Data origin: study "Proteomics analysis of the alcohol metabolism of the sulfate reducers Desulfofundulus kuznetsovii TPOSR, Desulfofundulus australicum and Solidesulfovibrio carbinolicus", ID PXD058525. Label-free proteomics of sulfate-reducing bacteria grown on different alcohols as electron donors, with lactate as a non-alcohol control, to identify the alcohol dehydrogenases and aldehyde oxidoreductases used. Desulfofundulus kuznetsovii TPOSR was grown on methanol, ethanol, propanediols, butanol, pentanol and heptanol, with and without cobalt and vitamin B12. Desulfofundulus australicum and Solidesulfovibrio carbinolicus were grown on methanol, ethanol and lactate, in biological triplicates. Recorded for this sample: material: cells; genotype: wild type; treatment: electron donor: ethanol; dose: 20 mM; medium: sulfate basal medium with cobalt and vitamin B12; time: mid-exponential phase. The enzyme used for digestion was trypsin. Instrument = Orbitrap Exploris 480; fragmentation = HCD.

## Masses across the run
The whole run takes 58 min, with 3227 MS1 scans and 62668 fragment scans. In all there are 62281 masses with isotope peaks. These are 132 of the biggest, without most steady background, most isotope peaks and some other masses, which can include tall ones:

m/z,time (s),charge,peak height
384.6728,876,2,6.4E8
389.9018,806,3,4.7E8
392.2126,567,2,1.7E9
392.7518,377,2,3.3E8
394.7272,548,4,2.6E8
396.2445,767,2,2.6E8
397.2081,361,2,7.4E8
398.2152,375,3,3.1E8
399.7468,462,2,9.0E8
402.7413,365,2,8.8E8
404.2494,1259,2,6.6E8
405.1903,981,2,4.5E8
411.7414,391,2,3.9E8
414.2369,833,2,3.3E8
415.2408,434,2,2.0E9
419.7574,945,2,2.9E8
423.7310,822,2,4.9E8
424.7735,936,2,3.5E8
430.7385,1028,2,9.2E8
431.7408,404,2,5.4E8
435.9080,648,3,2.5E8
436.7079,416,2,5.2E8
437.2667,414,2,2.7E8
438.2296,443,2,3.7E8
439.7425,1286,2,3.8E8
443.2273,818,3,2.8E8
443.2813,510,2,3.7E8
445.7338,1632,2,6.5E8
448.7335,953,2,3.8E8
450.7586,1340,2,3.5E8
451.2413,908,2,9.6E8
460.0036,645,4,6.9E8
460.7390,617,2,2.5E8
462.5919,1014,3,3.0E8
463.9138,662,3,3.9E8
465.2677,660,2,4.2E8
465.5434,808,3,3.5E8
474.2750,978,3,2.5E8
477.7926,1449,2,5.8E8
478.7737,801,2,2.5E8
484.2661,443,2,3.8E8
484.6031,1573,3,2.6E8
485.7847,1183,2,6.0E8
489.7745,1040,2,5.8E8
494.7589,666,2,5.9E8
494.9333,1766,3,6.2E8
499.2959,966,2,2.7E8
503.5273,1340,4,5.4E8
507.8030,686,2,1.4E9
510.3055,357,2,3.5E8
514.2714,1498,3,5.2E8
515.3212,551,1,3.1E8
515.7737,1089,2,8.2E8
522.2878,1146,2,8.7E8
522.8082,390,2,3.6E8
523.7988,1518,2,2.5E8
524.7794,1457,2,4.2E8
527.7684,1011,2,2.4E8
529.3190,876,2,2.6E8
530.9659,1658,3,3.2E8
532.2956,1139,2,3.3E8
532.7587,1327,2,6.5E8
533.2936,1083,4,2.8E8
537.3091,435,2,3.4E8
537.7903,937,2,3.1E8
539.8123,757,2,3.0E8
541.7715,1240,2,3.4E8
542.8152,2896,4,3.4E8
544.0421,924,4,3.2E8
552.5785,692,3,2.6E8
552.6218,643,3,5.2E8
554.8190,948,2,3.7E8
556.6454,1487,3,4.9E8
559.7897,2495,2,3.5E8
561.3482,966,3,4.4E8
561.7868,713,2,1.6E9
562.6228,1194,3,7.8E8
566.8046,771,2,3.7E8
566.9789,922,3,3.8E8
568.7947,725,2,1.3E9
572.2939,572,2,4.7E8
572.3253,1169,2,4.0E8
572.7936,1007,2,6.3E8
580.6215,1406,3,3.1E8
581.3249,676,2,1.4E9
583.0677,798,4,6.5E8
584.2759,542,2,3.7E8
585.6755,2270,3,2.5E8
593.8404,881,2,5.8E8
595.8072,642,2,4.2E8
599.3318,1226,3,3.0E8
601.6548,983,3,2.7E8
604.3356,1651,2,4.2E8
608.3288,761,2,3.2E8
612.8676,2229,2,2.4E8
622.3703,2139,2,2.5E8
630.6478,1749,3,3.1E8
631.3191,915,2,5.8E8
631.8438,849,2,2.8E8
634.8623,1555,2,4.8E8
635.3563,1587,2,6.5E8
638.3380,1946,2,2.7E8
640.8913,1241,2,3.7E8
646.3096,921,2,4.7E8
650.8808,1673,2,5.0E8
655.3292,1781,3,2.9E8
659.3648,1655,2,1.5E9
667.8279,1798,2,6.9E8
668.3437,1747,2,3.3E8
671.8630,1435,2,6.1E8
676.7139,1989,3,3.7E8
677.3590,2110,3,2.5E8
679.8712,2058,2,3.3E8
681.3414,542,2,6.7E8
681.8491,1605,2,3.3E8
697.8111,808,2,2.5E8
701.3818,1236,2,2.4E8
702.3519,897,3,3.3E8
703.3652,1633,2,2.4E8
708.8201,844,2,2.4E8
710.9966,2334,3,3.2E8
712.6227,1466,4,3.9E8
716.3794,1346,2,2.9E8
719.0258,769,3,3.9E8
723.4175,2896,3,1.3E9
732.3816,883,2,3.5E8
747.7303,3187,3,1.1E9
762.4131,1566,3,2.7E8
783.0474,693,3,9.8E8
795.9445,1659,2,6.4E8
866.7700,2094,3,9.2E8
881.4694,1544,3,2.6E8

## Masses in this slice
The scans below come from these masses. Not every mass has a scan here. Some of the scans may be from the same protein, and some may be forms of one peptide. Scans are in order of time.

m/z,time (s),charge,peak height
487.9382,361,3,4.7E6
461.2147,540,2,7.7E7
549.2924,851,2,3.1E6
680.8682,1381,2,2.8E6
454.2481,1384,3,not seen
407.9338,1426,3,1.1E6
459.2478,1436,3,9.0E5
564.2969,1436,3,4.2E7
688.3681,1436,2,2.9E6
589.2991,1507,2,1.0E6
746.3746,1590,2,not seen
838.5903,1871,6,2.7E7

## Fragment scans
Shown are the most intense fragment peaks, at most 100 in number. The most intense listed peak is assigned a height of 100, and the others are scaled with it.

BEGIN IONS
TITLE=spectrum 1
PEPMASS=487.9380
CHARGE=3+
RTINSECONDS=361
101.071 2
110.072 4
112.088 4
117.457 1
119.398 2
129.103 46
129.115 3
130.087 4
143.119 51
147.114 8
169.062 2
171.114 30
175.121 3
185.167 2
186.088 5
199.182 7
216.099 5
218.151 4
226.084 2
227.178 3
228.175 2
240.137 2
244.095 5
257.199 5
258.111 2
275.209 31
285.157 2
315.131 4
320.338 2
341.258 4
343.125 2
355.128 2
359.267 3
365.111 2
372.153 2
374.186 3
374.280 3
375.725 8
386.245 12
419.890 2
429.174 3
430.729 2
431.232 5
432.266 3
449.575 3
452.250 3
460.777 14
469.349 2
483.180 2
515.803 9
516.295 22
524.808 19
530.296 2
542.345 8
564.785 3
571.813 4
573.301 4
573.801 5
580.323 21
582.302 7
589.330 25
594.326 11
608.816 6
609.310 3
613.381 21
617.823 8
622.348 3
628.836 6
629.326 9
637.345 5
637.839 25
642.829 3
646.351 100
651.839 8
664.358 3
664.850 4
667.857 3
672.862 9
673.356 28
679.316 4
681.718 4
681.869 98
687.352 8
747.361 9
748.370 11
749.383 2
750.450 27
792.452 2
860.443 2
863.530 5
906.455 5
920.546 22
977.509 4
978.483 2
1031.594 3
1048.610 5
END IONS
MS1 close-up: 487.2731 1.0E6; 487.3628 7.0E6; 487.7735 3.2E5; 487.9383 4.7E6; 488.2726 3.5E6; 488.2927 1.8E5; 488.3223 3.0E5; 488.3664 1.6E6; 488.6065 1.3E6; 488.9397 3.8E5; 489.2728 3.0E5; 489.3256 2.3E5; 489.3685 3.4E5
Sequence: VANEQGLHARPAAK (prob. 99%)
Annotation:
* 101.071 = imm(Q)
* 110.072 = imm(H)
* 112.088 = imm(R-NH3)
* 129.103 = y1-H2O
* 129.115 = imm(R)
* 130.087 = y1-NH3
* 143.119 = a2
* 147.114 = y1
* 171.114 = b2
* 186.088 = int AN
* 216.099 = int NE-CO
* 218.151 = y2
* 226.084 = int NE-H2O
* 240.137 = int PAA
* 244.095 = int NE
* 258.111 = int EQ
* 285.157 = b3
* 315.131 = int ANE
* 372.153 = int NEQ
* 375.725 = y7^2+
* 386.245 = y4
* 429.174 = int NEQG
* 432.266 = y8^2+
* 460.777 = y9^2+
* 516.295 = y10-NH3^2+
* 524.808 = y10^2+
* 542.345 = y5
* 580.323 = y11-H2O^2+
* 589.330 = y11^2+
* 613.381 = y6
* 637.345 = y12-H2O^2+
* 637.839 = y12-NH3^2+
* 646.351 = y12^2+
* 672.862 = y13-H2O^2+
* 673.356 = y13-NH3^2+
* 681.869 = y13^2+
* 863.530 = y8
* 920.546 = y9
* 1048.610 = y10

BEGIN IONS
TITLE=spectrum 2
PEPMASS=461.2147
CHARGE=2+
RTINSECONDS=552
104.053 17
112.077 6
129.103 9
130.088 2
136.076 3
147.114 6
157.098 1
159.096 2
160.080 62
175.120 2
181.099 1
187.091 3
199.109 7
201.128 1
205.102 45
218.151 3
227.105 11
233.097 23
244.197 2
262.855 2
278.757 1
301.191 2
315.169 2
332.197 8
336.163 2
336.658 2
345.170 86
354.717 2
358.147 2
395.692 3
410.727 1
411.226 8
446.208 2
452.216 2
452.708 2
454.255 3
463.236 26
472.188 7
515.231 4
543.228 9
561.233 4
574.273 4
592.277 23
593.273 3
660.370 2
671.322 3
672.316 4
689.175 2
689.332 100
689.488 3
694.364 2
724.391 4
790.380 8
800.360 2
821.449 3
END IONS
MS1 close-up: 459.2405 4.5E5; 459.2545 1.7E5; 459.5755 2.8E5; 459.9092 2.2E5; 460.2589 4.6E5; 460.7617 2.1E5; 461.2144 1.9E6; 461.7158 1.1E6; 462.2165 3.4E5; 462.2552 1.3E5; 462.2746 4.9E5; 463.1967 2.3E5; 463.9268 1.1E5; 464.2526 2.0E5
Sequence: MTPEMNAK (prob. 99%)
Annotation:
* 104.053 = imm(M)
* 129.103 = y1-H2O
* 130.088 = y1-NH3
* 147.114 = y1
* 181.099 = int TP-H2O
* 199.109 = int TP
* 205.102 = a2
* 218.151 = y2
* 227.105 = int PE
* 233.097 = b2
* 315.169 = y3-NH3
* 332.197 = y3
* 336.163 = y6-H2O^2+
* 336.658 = y6-NH3^2+
* 345.170 = y6^2+
* 358.147 = int PEM
* 395.692 = y7^2+
* 446.208 = y4-NH3
* 463.236 = y4
* 472.188 = int PEMN
* 543.228 = int PEMNA
* 574.273 = y5-H2O
* 592.277 = y5
* 671.322 = y6-H2O
* 689.332 = y6
* 790.380 = y7

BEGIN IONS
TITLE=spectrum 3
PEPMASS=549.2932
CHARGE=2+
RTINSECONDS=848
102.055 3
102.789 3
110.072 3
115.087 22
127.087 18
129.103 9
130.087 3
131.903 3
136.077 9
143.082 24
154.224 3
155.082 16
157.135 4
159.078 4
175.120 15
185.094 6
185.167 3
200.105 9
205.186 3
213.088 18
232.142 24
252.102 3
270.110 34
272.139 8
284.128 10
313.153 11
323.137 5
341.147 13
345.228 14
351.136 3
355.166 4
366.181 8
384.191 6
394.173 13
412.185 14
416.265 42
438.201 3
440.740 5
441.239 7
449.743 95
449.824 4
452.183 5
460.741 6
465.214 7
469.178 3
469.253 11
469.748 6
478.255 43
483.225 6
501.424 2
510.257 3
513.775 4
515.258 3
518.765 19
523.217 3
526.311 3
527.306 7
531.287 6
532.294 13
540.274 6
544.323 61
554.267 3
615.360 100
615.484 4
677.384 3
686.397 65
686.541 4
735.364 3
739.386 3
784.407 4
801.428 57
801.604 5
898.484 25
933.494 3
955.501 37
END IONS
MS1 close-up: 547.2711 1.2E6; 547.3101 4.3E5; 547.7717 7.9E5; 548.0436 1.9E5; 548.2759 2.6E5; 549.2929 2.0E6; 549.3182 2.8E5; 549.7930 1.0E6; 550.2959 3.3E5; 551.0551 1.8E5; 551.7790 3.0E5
Sequence: AAGPDAAQALGR (prob. 99%)
Annotation:
* 115.087 = a2
* 127.087 = int GP-CO
* 143.082 = b2
* 155.082 = int GP
* 175.120 = y1
* 185.094 = int PD-CO
* 200.105 = b3
* 213.088 = int PD
* 232.142 = y2
* 270.110 = int GPD
* 284.128 = int PDA
* 341.147 = int AGPD
* 345.228 = y3
* 355.166 = int PDAA
* 384.191 = a5
* 394.173 = b5-H2O
* 412.185 = b5
* 416.265 = y4
* 440.740 = y9-H2O^2+
* 449.743 = y9^2+
* 465.214 = b6-H2O
* 469.253 = y10-H2O^2+
* 478.255 = y10^2+
* 483.225 = b6
* 513.775 = y11^2+
* 544.323 = y5
* 554.267 = b7
* 615.360 = y6
* 686.397 = y7
* 784.407 = y8-NH3
* 801.428 = y8
* 898.484 = y9
* 955.501 = y10

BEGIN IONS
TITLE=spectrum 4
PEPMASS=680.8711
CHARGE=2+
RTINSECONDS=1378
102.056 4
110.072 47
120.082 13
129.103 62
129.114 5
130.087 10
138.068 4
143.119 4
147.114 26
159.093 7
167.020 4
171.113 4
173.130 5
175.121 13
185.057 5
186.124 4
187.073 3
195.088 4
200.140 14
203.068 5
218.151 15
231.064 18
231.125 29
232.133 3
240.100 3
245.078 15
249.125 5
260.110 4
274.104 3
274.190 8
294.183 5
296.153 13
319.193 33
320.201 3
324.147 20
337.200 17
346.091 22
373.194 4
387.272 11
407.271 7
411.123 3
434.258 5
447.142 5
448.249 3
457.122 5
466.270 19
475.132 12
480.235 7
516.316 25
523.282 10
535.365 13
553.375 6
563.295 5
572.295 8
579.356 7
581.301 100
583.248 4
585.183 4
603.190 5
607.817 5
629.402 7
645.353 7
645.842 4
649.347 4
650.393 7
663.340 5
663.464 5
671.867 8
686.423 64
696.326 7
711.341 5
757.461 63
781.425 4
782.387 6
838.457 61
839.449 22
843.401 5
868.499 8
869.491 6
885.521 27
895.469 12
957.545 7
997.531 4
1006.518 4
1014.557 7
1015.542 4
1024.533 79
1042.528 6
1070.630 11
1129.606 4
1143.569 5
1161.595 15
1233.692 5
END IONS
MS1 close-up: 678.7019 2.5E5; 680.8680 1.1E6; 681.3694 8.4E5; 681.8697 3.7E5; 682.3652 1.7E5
Sequence: AKHWGMAIFTAK (prob. 99%)
Annotation:
* 110.072 = imm(H)
* 120.082 = imm(F)
* 129.103 = y1-H2O
* 130.087 = y1-NH3
* 147.114 = y1
* 159.093 = imm(W)
* 200.140 = b2
* 218.151 = y2
* 249.125 = int FT
* 260.110 = int GMA
* 296.153 = int HW-CO
* 319.193 = b3-H2O
* 324.147 = int HW
* 337.200 = b3
* 373.194 = int GMAI
* 466.270 = y4
* 523.282 = b4
* 563.295 = b10-H2O^2+
* 572.295 = b10^2+
* 579.356 = y5
* 581.301 = y10^2+
* 607.817 = b11^2+
* 645.353 = y11^2+
* 650.393 = y6
* 671.867 = precursor-H2O^2+
* 711.341 = b6
* 781.425 = y7
* 782.387 = b7
* 838.457 = y8
* 895.469 = b8
* 1006.518 = y9-H2O
* 1024.533 = y9
* 1042.528 = b9
* 1143.569 = b10
* 1161.595 = y10

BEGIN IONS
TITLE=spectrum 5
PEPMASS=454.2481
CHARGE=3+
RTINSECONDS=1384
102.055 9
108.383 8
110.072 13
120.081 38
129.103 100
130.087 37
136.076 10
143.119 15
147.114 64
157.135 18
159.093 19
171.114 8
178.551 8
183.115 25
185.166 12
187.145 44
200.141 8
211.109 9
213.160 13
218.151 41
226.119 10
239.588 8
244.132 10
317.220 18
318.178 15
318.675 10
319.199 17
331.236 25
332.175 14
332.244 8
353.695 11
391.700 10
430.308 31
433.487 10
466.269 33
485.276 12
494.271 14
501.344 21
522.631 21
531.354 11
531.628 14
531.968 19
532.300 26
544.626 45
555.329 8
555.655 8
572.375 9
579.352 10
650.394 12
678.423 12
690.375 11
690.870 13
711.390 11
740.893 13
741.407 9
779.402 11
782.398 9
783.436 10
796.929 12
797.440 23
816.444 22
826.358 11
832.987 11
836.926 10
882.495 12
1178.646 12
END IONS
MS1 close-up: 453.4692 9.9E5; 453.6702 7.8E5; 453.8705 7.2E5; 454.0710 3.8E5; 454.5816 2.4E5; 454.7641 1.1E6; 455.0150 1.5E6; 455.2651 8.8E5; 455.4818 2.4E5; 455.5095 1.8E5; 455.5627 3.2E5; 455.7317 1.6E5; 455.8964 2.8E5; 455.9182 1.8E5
The same neutral mass as scan 4, in a different charge state and at about the same time. The peaks in common include scan 4's b2, y1, y2, y4, y5 and y6.
Sequence: AKHWGMAIFTAK (prob. 99%)
Annotation:
* 110.072 = imm(H)
* 120.081 = imm(F)
* 129.103 = y1-H2O
* 130.087 = y1-NH3
* 147.114 = y1
* 159.093 = imm(W)
* 183.115 = b2-NH3
* 200.141 = b2
* 218.151 = y2
* 319.199 = y3
* 391.700 = b7^2+
* 466.269 = y4
* 579.352 = y5
* 650.394 = y6

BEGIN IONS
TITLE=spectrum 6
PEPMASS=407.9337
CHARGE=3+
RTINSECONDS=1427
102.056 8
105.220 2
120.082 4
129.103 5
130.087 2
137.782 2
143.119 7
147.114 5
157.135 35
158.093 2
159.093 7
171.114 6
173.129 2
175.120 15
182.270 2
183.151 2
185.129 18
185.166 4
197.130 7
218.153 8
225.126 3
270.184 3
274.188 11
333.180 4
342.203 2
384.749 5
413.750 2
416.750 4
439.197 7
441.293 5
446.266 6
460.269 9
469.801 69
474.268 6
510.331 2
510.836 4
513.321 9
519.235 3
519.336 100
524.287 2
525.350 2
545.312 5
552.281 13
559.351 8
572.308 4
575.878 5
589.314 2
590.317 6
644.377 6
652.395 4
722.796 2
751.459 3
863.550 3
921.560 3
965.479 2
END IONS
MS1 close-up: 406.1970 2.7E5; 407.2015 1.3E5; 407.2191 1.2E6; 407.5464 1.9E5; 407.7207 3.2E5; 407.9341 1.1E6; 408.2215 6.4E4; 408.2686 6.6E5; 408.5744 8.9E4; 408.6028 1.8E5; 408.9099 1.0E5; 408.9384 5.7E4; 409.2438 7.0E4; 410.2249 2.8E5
Sequence: ALVGLVRPLGAR (prob. 99%)
Annotation:
* 143.119 = int GL-CO
* 157.135 = a2
* 158.093 = y1-NH3
* 171.114 = int GL
* 175.120 = y1
* 185.129 = b2
* 270.184 = int LVG
* 384.749 = y7^2+
* 441.293 = y8^2+
* 469.801 = y9^2+
* 513.321 = y5
* 519.336 = y10^2+
* 575.878 = y11^2+
* 652.395 = y6-NH3
* 751.459 = y7-NH3
Probable second peptide in the scan: THEALILLDAK/3 at m/z 408.58, with y1 147.114, y2 218.153, y3 333.180, b4 439.197, y4 446.266, b5 552.281, y5 559.351

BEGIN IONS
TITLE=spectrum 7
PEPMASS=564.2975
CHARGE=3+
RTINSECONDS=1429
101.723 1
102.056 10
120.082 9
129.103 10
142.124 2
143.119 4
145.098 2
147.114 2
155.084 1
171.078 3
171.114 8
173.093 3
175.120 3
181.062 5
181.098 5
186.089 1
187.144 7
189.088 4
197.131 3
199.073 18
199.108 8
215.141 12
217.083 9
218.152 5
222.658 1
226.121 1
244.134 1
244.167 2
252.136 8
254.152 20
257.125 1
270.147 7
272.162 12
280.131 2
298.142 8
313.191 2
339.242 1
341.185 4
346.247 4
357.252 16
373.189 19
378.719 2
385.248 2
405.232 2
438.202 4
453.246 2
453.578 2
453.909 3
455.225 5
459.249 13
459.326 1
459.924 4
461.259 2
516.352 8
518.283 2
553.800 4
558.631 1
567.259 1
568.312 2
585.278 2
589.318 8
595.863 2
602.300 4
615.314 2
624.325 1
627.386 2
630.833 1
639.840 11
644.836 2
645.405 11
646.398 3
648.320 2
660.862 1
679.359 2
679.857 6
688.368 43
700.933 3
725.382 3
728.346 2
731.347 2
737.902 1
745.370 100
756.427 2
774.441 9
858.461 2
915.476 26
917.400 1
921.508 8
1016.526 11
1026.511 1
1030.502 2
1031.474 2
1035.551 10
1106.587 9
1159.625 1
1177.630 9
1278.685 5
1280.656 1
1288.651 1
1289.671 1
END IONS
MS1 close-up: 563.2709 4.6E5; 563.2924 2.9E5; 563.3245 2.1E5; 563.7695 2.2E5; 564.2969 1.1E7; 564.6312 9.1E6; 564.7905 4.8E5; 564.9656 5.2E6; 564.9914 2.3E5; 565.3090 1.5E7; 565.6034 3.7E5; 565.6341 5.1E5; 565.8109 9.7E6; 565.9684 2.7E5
Sequence: ESVPTAANFEEGLKAK (prob. 99%)
Annotation:
* 102.056 = a1
* 120.082 = imm(F)
* 129.103 = y1-H2O
* 147.114 = y1
* 189.088 = a2
* 199.073 = b2-H2O
* 217.083 = b2
* 218.152 = y2
* 252.136 = int PTA-H2O
* 257.125 = int AAN
* 270.147 = int PTA
* 298.142 = b3-H2O
* 341.185 = int PTAA
* 346.247 = y3
* 378.719 = y7-H2O^2+
* 455.225 = int PTAAN
* 459.249 = y13^3+
* 459.326 = y4
* 461.259 = y8^2+
* 516.352 = y5
* 518.283 = y9^2+
* 553.800 = y10^2+
* 558.631 = precursor-NH3^3+
* 589.318 = y11^2+
* 602.300 = int PTAANF
* 627.386 = y6-H2O
* 630.833 = y12-H2O^2+
* 639.840 = y12^2+
* 645.405 = y6
* 679.359 = y13-H2O^2+
* 679.857 = y13-NH3^2+
* 688.368 = y13^2+
* 737.902 = y14^2+
* 756.427 = y7-H2O
* 774.441 = y7
* 921.508 = y8
* 1035.551 = y9
* 1106.587 = y10
* 1159.625 = y11-H2O
* 1177.630 = y11
* 1278.685 = y12

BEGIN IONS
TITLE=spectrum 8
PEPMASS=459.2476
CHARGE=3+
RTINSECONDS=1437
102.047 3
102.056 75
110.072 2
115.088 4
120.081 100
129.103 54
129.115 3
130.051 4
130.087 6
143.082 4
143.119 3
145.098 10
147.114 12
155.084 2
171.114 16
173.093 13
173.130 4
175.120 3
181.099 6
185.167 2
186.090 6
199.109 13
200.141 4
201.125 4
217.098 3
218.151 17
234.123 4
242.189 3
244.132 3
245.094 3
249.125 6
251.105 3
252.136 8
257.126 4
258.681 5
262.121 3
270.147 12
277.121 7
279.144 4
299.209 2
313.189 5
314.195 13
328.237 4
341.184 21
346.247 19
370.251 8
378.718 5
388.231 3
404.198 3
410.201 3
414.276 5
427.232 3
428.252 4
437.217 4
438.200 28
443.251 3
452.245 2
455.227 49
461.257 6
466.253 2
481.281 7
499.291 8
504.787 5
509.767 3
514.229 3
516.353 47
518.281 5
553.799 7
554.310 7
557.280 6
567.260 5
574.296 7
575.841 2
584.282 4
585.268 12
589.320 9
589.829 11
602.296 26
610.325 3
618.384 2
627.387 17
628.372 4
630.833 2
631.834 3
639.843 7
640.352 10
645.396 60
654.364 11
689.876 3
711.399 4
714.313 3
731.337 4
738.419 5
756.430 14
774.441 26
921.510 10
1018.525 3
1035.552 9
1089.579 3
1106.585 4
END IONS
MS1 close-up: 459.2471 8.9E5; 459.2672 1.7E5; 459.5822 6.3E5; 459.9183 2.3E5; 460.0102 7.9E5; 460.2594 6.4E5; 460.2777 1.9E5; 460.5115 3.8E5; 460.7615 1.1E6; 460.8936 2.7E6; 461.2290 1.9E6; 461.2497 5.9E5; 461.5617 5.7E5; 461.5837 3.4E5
Compared with scan 7, the neutral mass is about 315.15 Da lighter. The two peak together, so the shorter may have broken off the longer in the ion source. Shared peaks include scan 7's y8, y8^2+, y9, y9^2+, y10, y10^2+, y11^2+ and y12^2+.
Sequence: PTAANFEEGLKAK (prob. 99%)
Annotation:
* 102.056 = imm(E)
* 115.088 = int AA-CO
* 120.081 = imm(F)
* 129.103 = y1-H2O
* 130.087 = y1-NH3
* 143.082 = int AA
* 145.098 = int TA-CO
* 147.114 = y1
* 155.084 = int TA-H2O
* 171.114 = a2
* 173.093 = int TA
* 181.099 = b2-H2O
* 186.090 = int AN
* 199.109 = b2
* 200.141 = y2-H2O
* 201.125 = y2-NH3
* 218.151 = y2
* 234.123 = int NF-CO
* 242.189 = int LK
* 244.132 = int TAA
* 249.125 = int FE-CO
* 252.136 = b3-H2O
* 257.126 = int AAN
* 258.681 = y5^2+
* 262.121 = int NF
* 270.147 = b3
* 277.121 = int FE
* 299.209 = int GLK
* 313.189 = a4
* 314.195 = y6-H2O^2+
* 328.237 = y3-H2O
* 341.184 = b4
* 346.247 = y3
* 378.718 = y7-H2O^2+
* 404.198 = int AANF
* 427.232 = a5
* 428.252 = int EGLK
* 437.217 = b5-H2O
* 438.200 = b5-NH3
* 455.227 = b5
* 461.257 = y8^2+
* 509.767 = y9-NH3^2+
* 516.353 = y5
* 518.281 = y9^2+
* 553.799 = y10^2+
* 584.282 = b6-H2O
* 585.268 = b6-NH3
* 589.320 = y11^2+
* 602.296 = b6
* 627.387 = y6-H2O
* 628.372 = y6-NH3
* 630.833 = y12-H2O^2+
* 639.843 = y12^2+
* 645.396 = y6
* 714.313 = b7-NH3
* 731.337 = b7
* 756.430 = y7-H2O
* 774.441 = y7
* 921.510 = y8
* 1018.525 = y9-NH3
* 1035.552 = y9
* 1106.585 = y10

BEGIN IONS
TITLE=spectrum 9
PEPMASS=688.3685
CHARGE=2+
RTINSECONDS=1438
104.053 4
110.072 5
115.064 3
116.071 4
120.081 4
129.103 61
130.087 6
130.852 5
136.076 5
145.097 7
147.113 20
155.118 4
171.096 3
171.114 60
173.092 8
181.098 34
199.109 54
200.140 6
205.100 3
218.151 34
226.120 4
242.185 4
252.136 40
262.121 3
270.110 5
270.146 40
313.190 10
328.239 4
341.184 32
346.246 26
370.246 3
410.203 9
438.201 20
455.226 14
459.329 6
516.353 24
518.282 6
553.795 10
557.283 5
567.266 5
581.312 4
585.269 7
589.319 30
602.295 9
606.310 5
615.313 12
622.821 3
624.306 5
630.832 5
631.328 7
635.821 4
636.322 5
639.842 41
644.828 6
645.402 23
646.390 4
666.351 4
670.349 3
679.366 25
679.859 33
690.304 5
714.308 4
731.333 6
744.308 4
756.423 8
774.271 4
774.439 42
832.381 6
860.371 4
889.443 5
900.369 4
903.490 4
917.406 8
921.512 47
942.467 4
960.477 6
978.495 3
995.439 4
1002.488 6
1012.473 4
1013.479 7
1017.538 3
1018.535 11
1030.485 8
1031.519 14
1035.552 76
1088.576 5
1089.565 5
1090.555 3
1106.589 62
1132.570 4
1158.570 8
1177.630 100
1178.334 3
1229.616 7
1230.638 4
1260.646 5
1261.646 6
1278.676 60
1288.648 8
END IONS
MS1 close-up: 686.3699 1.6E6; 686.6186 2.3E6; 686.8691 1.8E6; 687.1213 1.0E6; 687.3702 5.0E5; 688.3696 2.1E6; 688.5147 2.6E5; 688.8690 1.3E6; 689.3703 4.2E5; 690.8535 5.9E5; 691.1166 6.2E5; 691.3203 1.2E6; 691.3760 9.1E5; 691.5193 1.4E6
Same neutral mass as scan 8, in a different charge state and at about the same time. Recurring here: scan 8's y7, y8, y9, y9^2+, y10, y10^2+, y11^2+ and y12^2+.
Sequence: PTAANFEEGLKAK (prob. 99%)
Annotation:
* 120.081 = imm(F)
* 129.103 = y1-H2O
* 130.087 = y1-NH3
* 145.097 = int TA-CO
* 147.113 = y1
* 171.114 = a2
* 173.092 = int TA
* 181.098 = b2-H2O
* 199.109 = b2
* 200.140 = y2-H2O
* 218.151 = y2
* 242.185 = int LK
* 252.136 = b3-H2O
* 262.121 = int NF
* 270.146 = b3
* 313.190 = a4
* 341.184 = b4
* 346.246 = y3
* 370.246 = int GLKA
* 438.201 = b5-NH3
* 455.226 = b5
* 459.329 = y4
* 516.353 = y5
* 518.282 = y9^2+
* 553.795 = y10^2+
* 585.269 = b6-NH3
* 589.319 = y11^2+
* 602.295 = b6
* 606.310 = b12-H2O^2+
* 615.313 = b12^2+
* 630.832 = y12-H2O^2+
* 631.328 = y12-NH3^2+
* 639.842 = y12^2+
* 645.402 = y6
* 679.366 = precursor-H2O^2+
* 679.859 = precursor-NH3^2+
* 714.308 = b7-NH3
* 731.333 = b7
* 756.423 = y7-H2O
* 774.439 = y7
* 860.371 = b8
* 900.369 = b9-NH3
* 903.490 = y8-H2O
* 917.406 = b9
* 921.512 = y8
* 1002.488 = a10
* 1012.473 = b10-H2O
* 1017.538 = y9-H2O
* 1018.535 = y9-NH3
* 1030.485 = b10
* 1035.552 = y9
* 1088.576 = y10-H2O
* 1089.565 = y10-NH3
* 1106.589 = y10
* 1158.570 = b11
* 1177.630 = y11
* 1229.616 = b12
* 1260.646 = y12-H2O
* 1261.646 = y12-NH3
* 1278.676 = y12

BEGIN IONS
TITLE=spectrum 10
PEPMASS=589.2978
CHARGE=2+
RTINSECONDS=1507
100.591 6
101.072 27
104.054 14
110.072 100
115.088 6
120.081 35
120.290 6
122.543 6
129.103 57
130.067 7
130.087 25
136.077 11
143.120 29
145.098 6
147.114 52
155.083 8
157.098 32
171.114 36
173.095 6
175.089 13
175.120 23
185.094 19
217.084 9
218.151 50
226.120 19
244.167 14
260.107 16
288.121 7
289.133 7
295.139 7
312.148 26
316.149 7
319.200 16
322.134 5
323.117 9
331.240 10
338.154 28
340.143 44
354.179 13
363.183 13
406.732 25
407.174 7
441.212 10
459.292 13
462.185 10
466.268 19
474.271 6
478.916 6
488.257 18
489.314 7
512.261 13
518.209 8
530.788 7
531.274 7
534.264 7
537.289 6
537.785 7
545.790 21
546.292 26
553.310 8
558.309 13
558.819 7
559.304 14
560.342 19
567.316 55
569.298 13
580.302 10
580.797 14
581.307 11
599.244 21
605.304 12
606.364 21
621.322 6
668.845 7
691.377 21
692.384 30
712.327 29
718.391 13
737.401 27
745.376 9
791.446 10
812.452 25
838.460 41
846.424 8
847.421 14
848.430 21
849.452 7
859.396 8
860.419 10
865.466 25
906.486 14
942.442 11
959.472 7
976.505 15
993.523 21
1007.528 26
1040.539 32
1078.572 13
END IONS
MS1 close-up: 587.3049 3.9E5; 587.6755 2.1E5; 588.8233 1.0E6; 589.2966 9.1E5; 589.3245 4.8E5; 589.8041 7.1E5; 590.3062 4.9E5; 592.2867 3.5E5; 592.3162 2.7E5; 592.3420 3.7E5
Relative to scan 5, this peptide measures about 183.14 Da lighter. The peaks in common include scan 5's y1, y2, y3 and y4.
Sequence: HW[+15.9949]GMAIFTAK (prob. 80%)
Annotation:
* 104.054 = imm(M)
* 110.072 = imm(H)
* 120.081 = imm(F)
* 129.103 = y1-H2O
* 130.087 = y1-NH3
* 147.114 = y1
* 218.151 = y2
* 260.107 = int GMA
* 312.148 = a2
* 319.200 = y3
* 322.134 = b2-H2O
* 340.143 = b2
* 462.185 = int W[+15.9949]GMA
* 466.268 = y4
* 512.261 = y9-NH3^2+
* 599.244 = b5
* 712.327 = b6
* 838.460 = y8
* 859.396 = b7
* 942.442 = b8-H2O
* 1040.539 = y9
Probable second peptide in the scan: SPQQMFGALAK/2 at m/z 589.31, with b2 185.094, b4 441.212, y5 459.292, y6 606.364, y7 737.401, y8 865.466, y9 993.523

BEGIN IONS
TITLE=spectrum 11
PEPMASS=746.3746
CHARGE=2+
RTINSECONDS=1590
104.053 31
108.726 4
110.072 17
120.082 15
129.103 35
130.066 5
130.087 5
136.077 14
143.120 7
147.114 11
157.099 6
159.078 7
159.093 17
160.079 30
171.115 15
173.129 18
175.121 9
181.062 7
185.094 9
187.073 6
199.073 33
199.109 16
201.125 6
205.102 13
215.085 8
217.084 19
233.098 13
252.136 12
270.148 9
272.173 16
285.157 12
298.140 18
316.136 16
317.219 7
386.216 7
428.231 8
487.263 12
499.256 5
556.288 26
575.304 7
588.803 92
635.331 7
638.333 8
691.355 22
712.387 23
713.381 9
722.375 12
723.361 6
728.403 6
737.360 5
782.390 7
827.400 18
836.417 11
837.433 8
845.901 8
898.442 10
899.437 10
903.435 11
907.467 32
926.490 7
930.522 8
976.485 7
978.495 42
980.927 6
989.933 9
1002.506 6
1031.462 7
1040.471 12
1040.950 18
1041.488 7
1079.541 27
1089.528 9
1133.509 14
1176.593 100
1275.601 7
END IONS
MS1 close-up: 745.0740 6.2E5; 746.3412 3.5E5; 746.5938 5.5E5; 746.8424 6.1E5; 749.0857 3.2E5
Compared with scan 7, the neutral mass is about 199.14 Da lighter. Shared peaks include scan 7's b2 and y1. Shifted by that mass: that scan's y5 to 317.219 (y3 here), y7 to 575.304 (y5 here), y8 to 722.375 (y6 here), y9 to 836.417 (y7 here), y10 to 907.467 (y8 here).
Sequence: ESVPTAANFEEGLK (prob. 99%)
Annotation:
* 120.082 = imm(F)
* 129.103 = y1-H2O
* 130.087 = y1-NH3
* 143.120 = int GL-CO
* 147.114 = y1
* 159.078 = int EG-CO
* 171.115 = int GL
* 187.073 = int EG
* 199.073 = b2-H2O
* 199.109 = int PT
* 217.084 = b2
* 252.136 = int PTA-H2O
* 270.148 = int PTA
* 298.140 = b3-H2O
* 317.219 = y3
* 575.304 = y5
* 588.803 = y11^2+
* 638.333 = y12^2+
* 722.375 = y6
* 737.360 = precursor-H2O^2+
* 836.417 = y7
* 899.437 = b9-H2O
* 907.467 = y8
* 978.495 = y9
* 1079.541 = y10
* 1176.593 = y11

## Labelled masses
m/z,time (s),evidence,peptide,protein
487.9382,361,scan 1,VANEQGLHARPAAK,HPr family phosphocarrier protein (A0A4P6HQ07)
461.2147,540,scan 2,MTPEMNAK,4Fe-4S ferredoxin (A0A4P6HSM4)
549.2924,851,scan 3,AAGPDAAQALGR,HPr family phosphocarrier protein (A0A4P6HQ07)
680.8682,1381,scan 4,AKHWGMAIFTAK,4Fe-4S ferredoxin (A0A4P6HSM4)
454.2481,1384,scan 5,AKHWGMAIFTAK,4Fe-4S ferredoxin (A0A4P6HSM4)
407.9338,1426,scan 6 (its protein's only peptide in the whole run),ALVGLVRPLGAR,thiE (rests on one peptide)
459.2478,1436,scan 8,PTAANFEEGLKAK,4Fe-4S ferredoxin (A0A4P6HSM4)
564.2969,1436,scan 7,ESVPTAANFEEGLKAK,4Fe-4S ferredoxin (A0A4P6HSM4)
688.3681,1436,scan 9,PTAANFEEGLKAK,4Fe-4S ferredoxin (A0A4P6HSM4)
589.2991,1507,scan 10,HW[+15.9949]GMAIFTAK (uncertain),"4Fe-4S ferredoxin (A0A4P6HSM4), if the peptide is right"
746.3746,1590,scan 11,ESVPTAANFEEGLK,4Fe-4S ferredoxin (A0A4P6HSM4)
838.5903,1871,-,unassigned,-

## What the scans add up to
- Scans 1 and 3: 2 peptides of HPr family phosphocarrier protein (C3Y92_16700, A0A4P6HQ07, Solidesulfovibrio carbinolicus). These scans cover residues 29-42 and 87-98 of its 108 residues.
- Scans 2, 4, 5, 7, 8, 9 and 11: 5 peptides of 4Fe-4S ferredoxin (C3Y92_18550, A0A4P6HSM4, Solidesulfovibrio carbinolicus). These scans cover residues 35-68 of its 258 residues. Scan 10 may belong here too.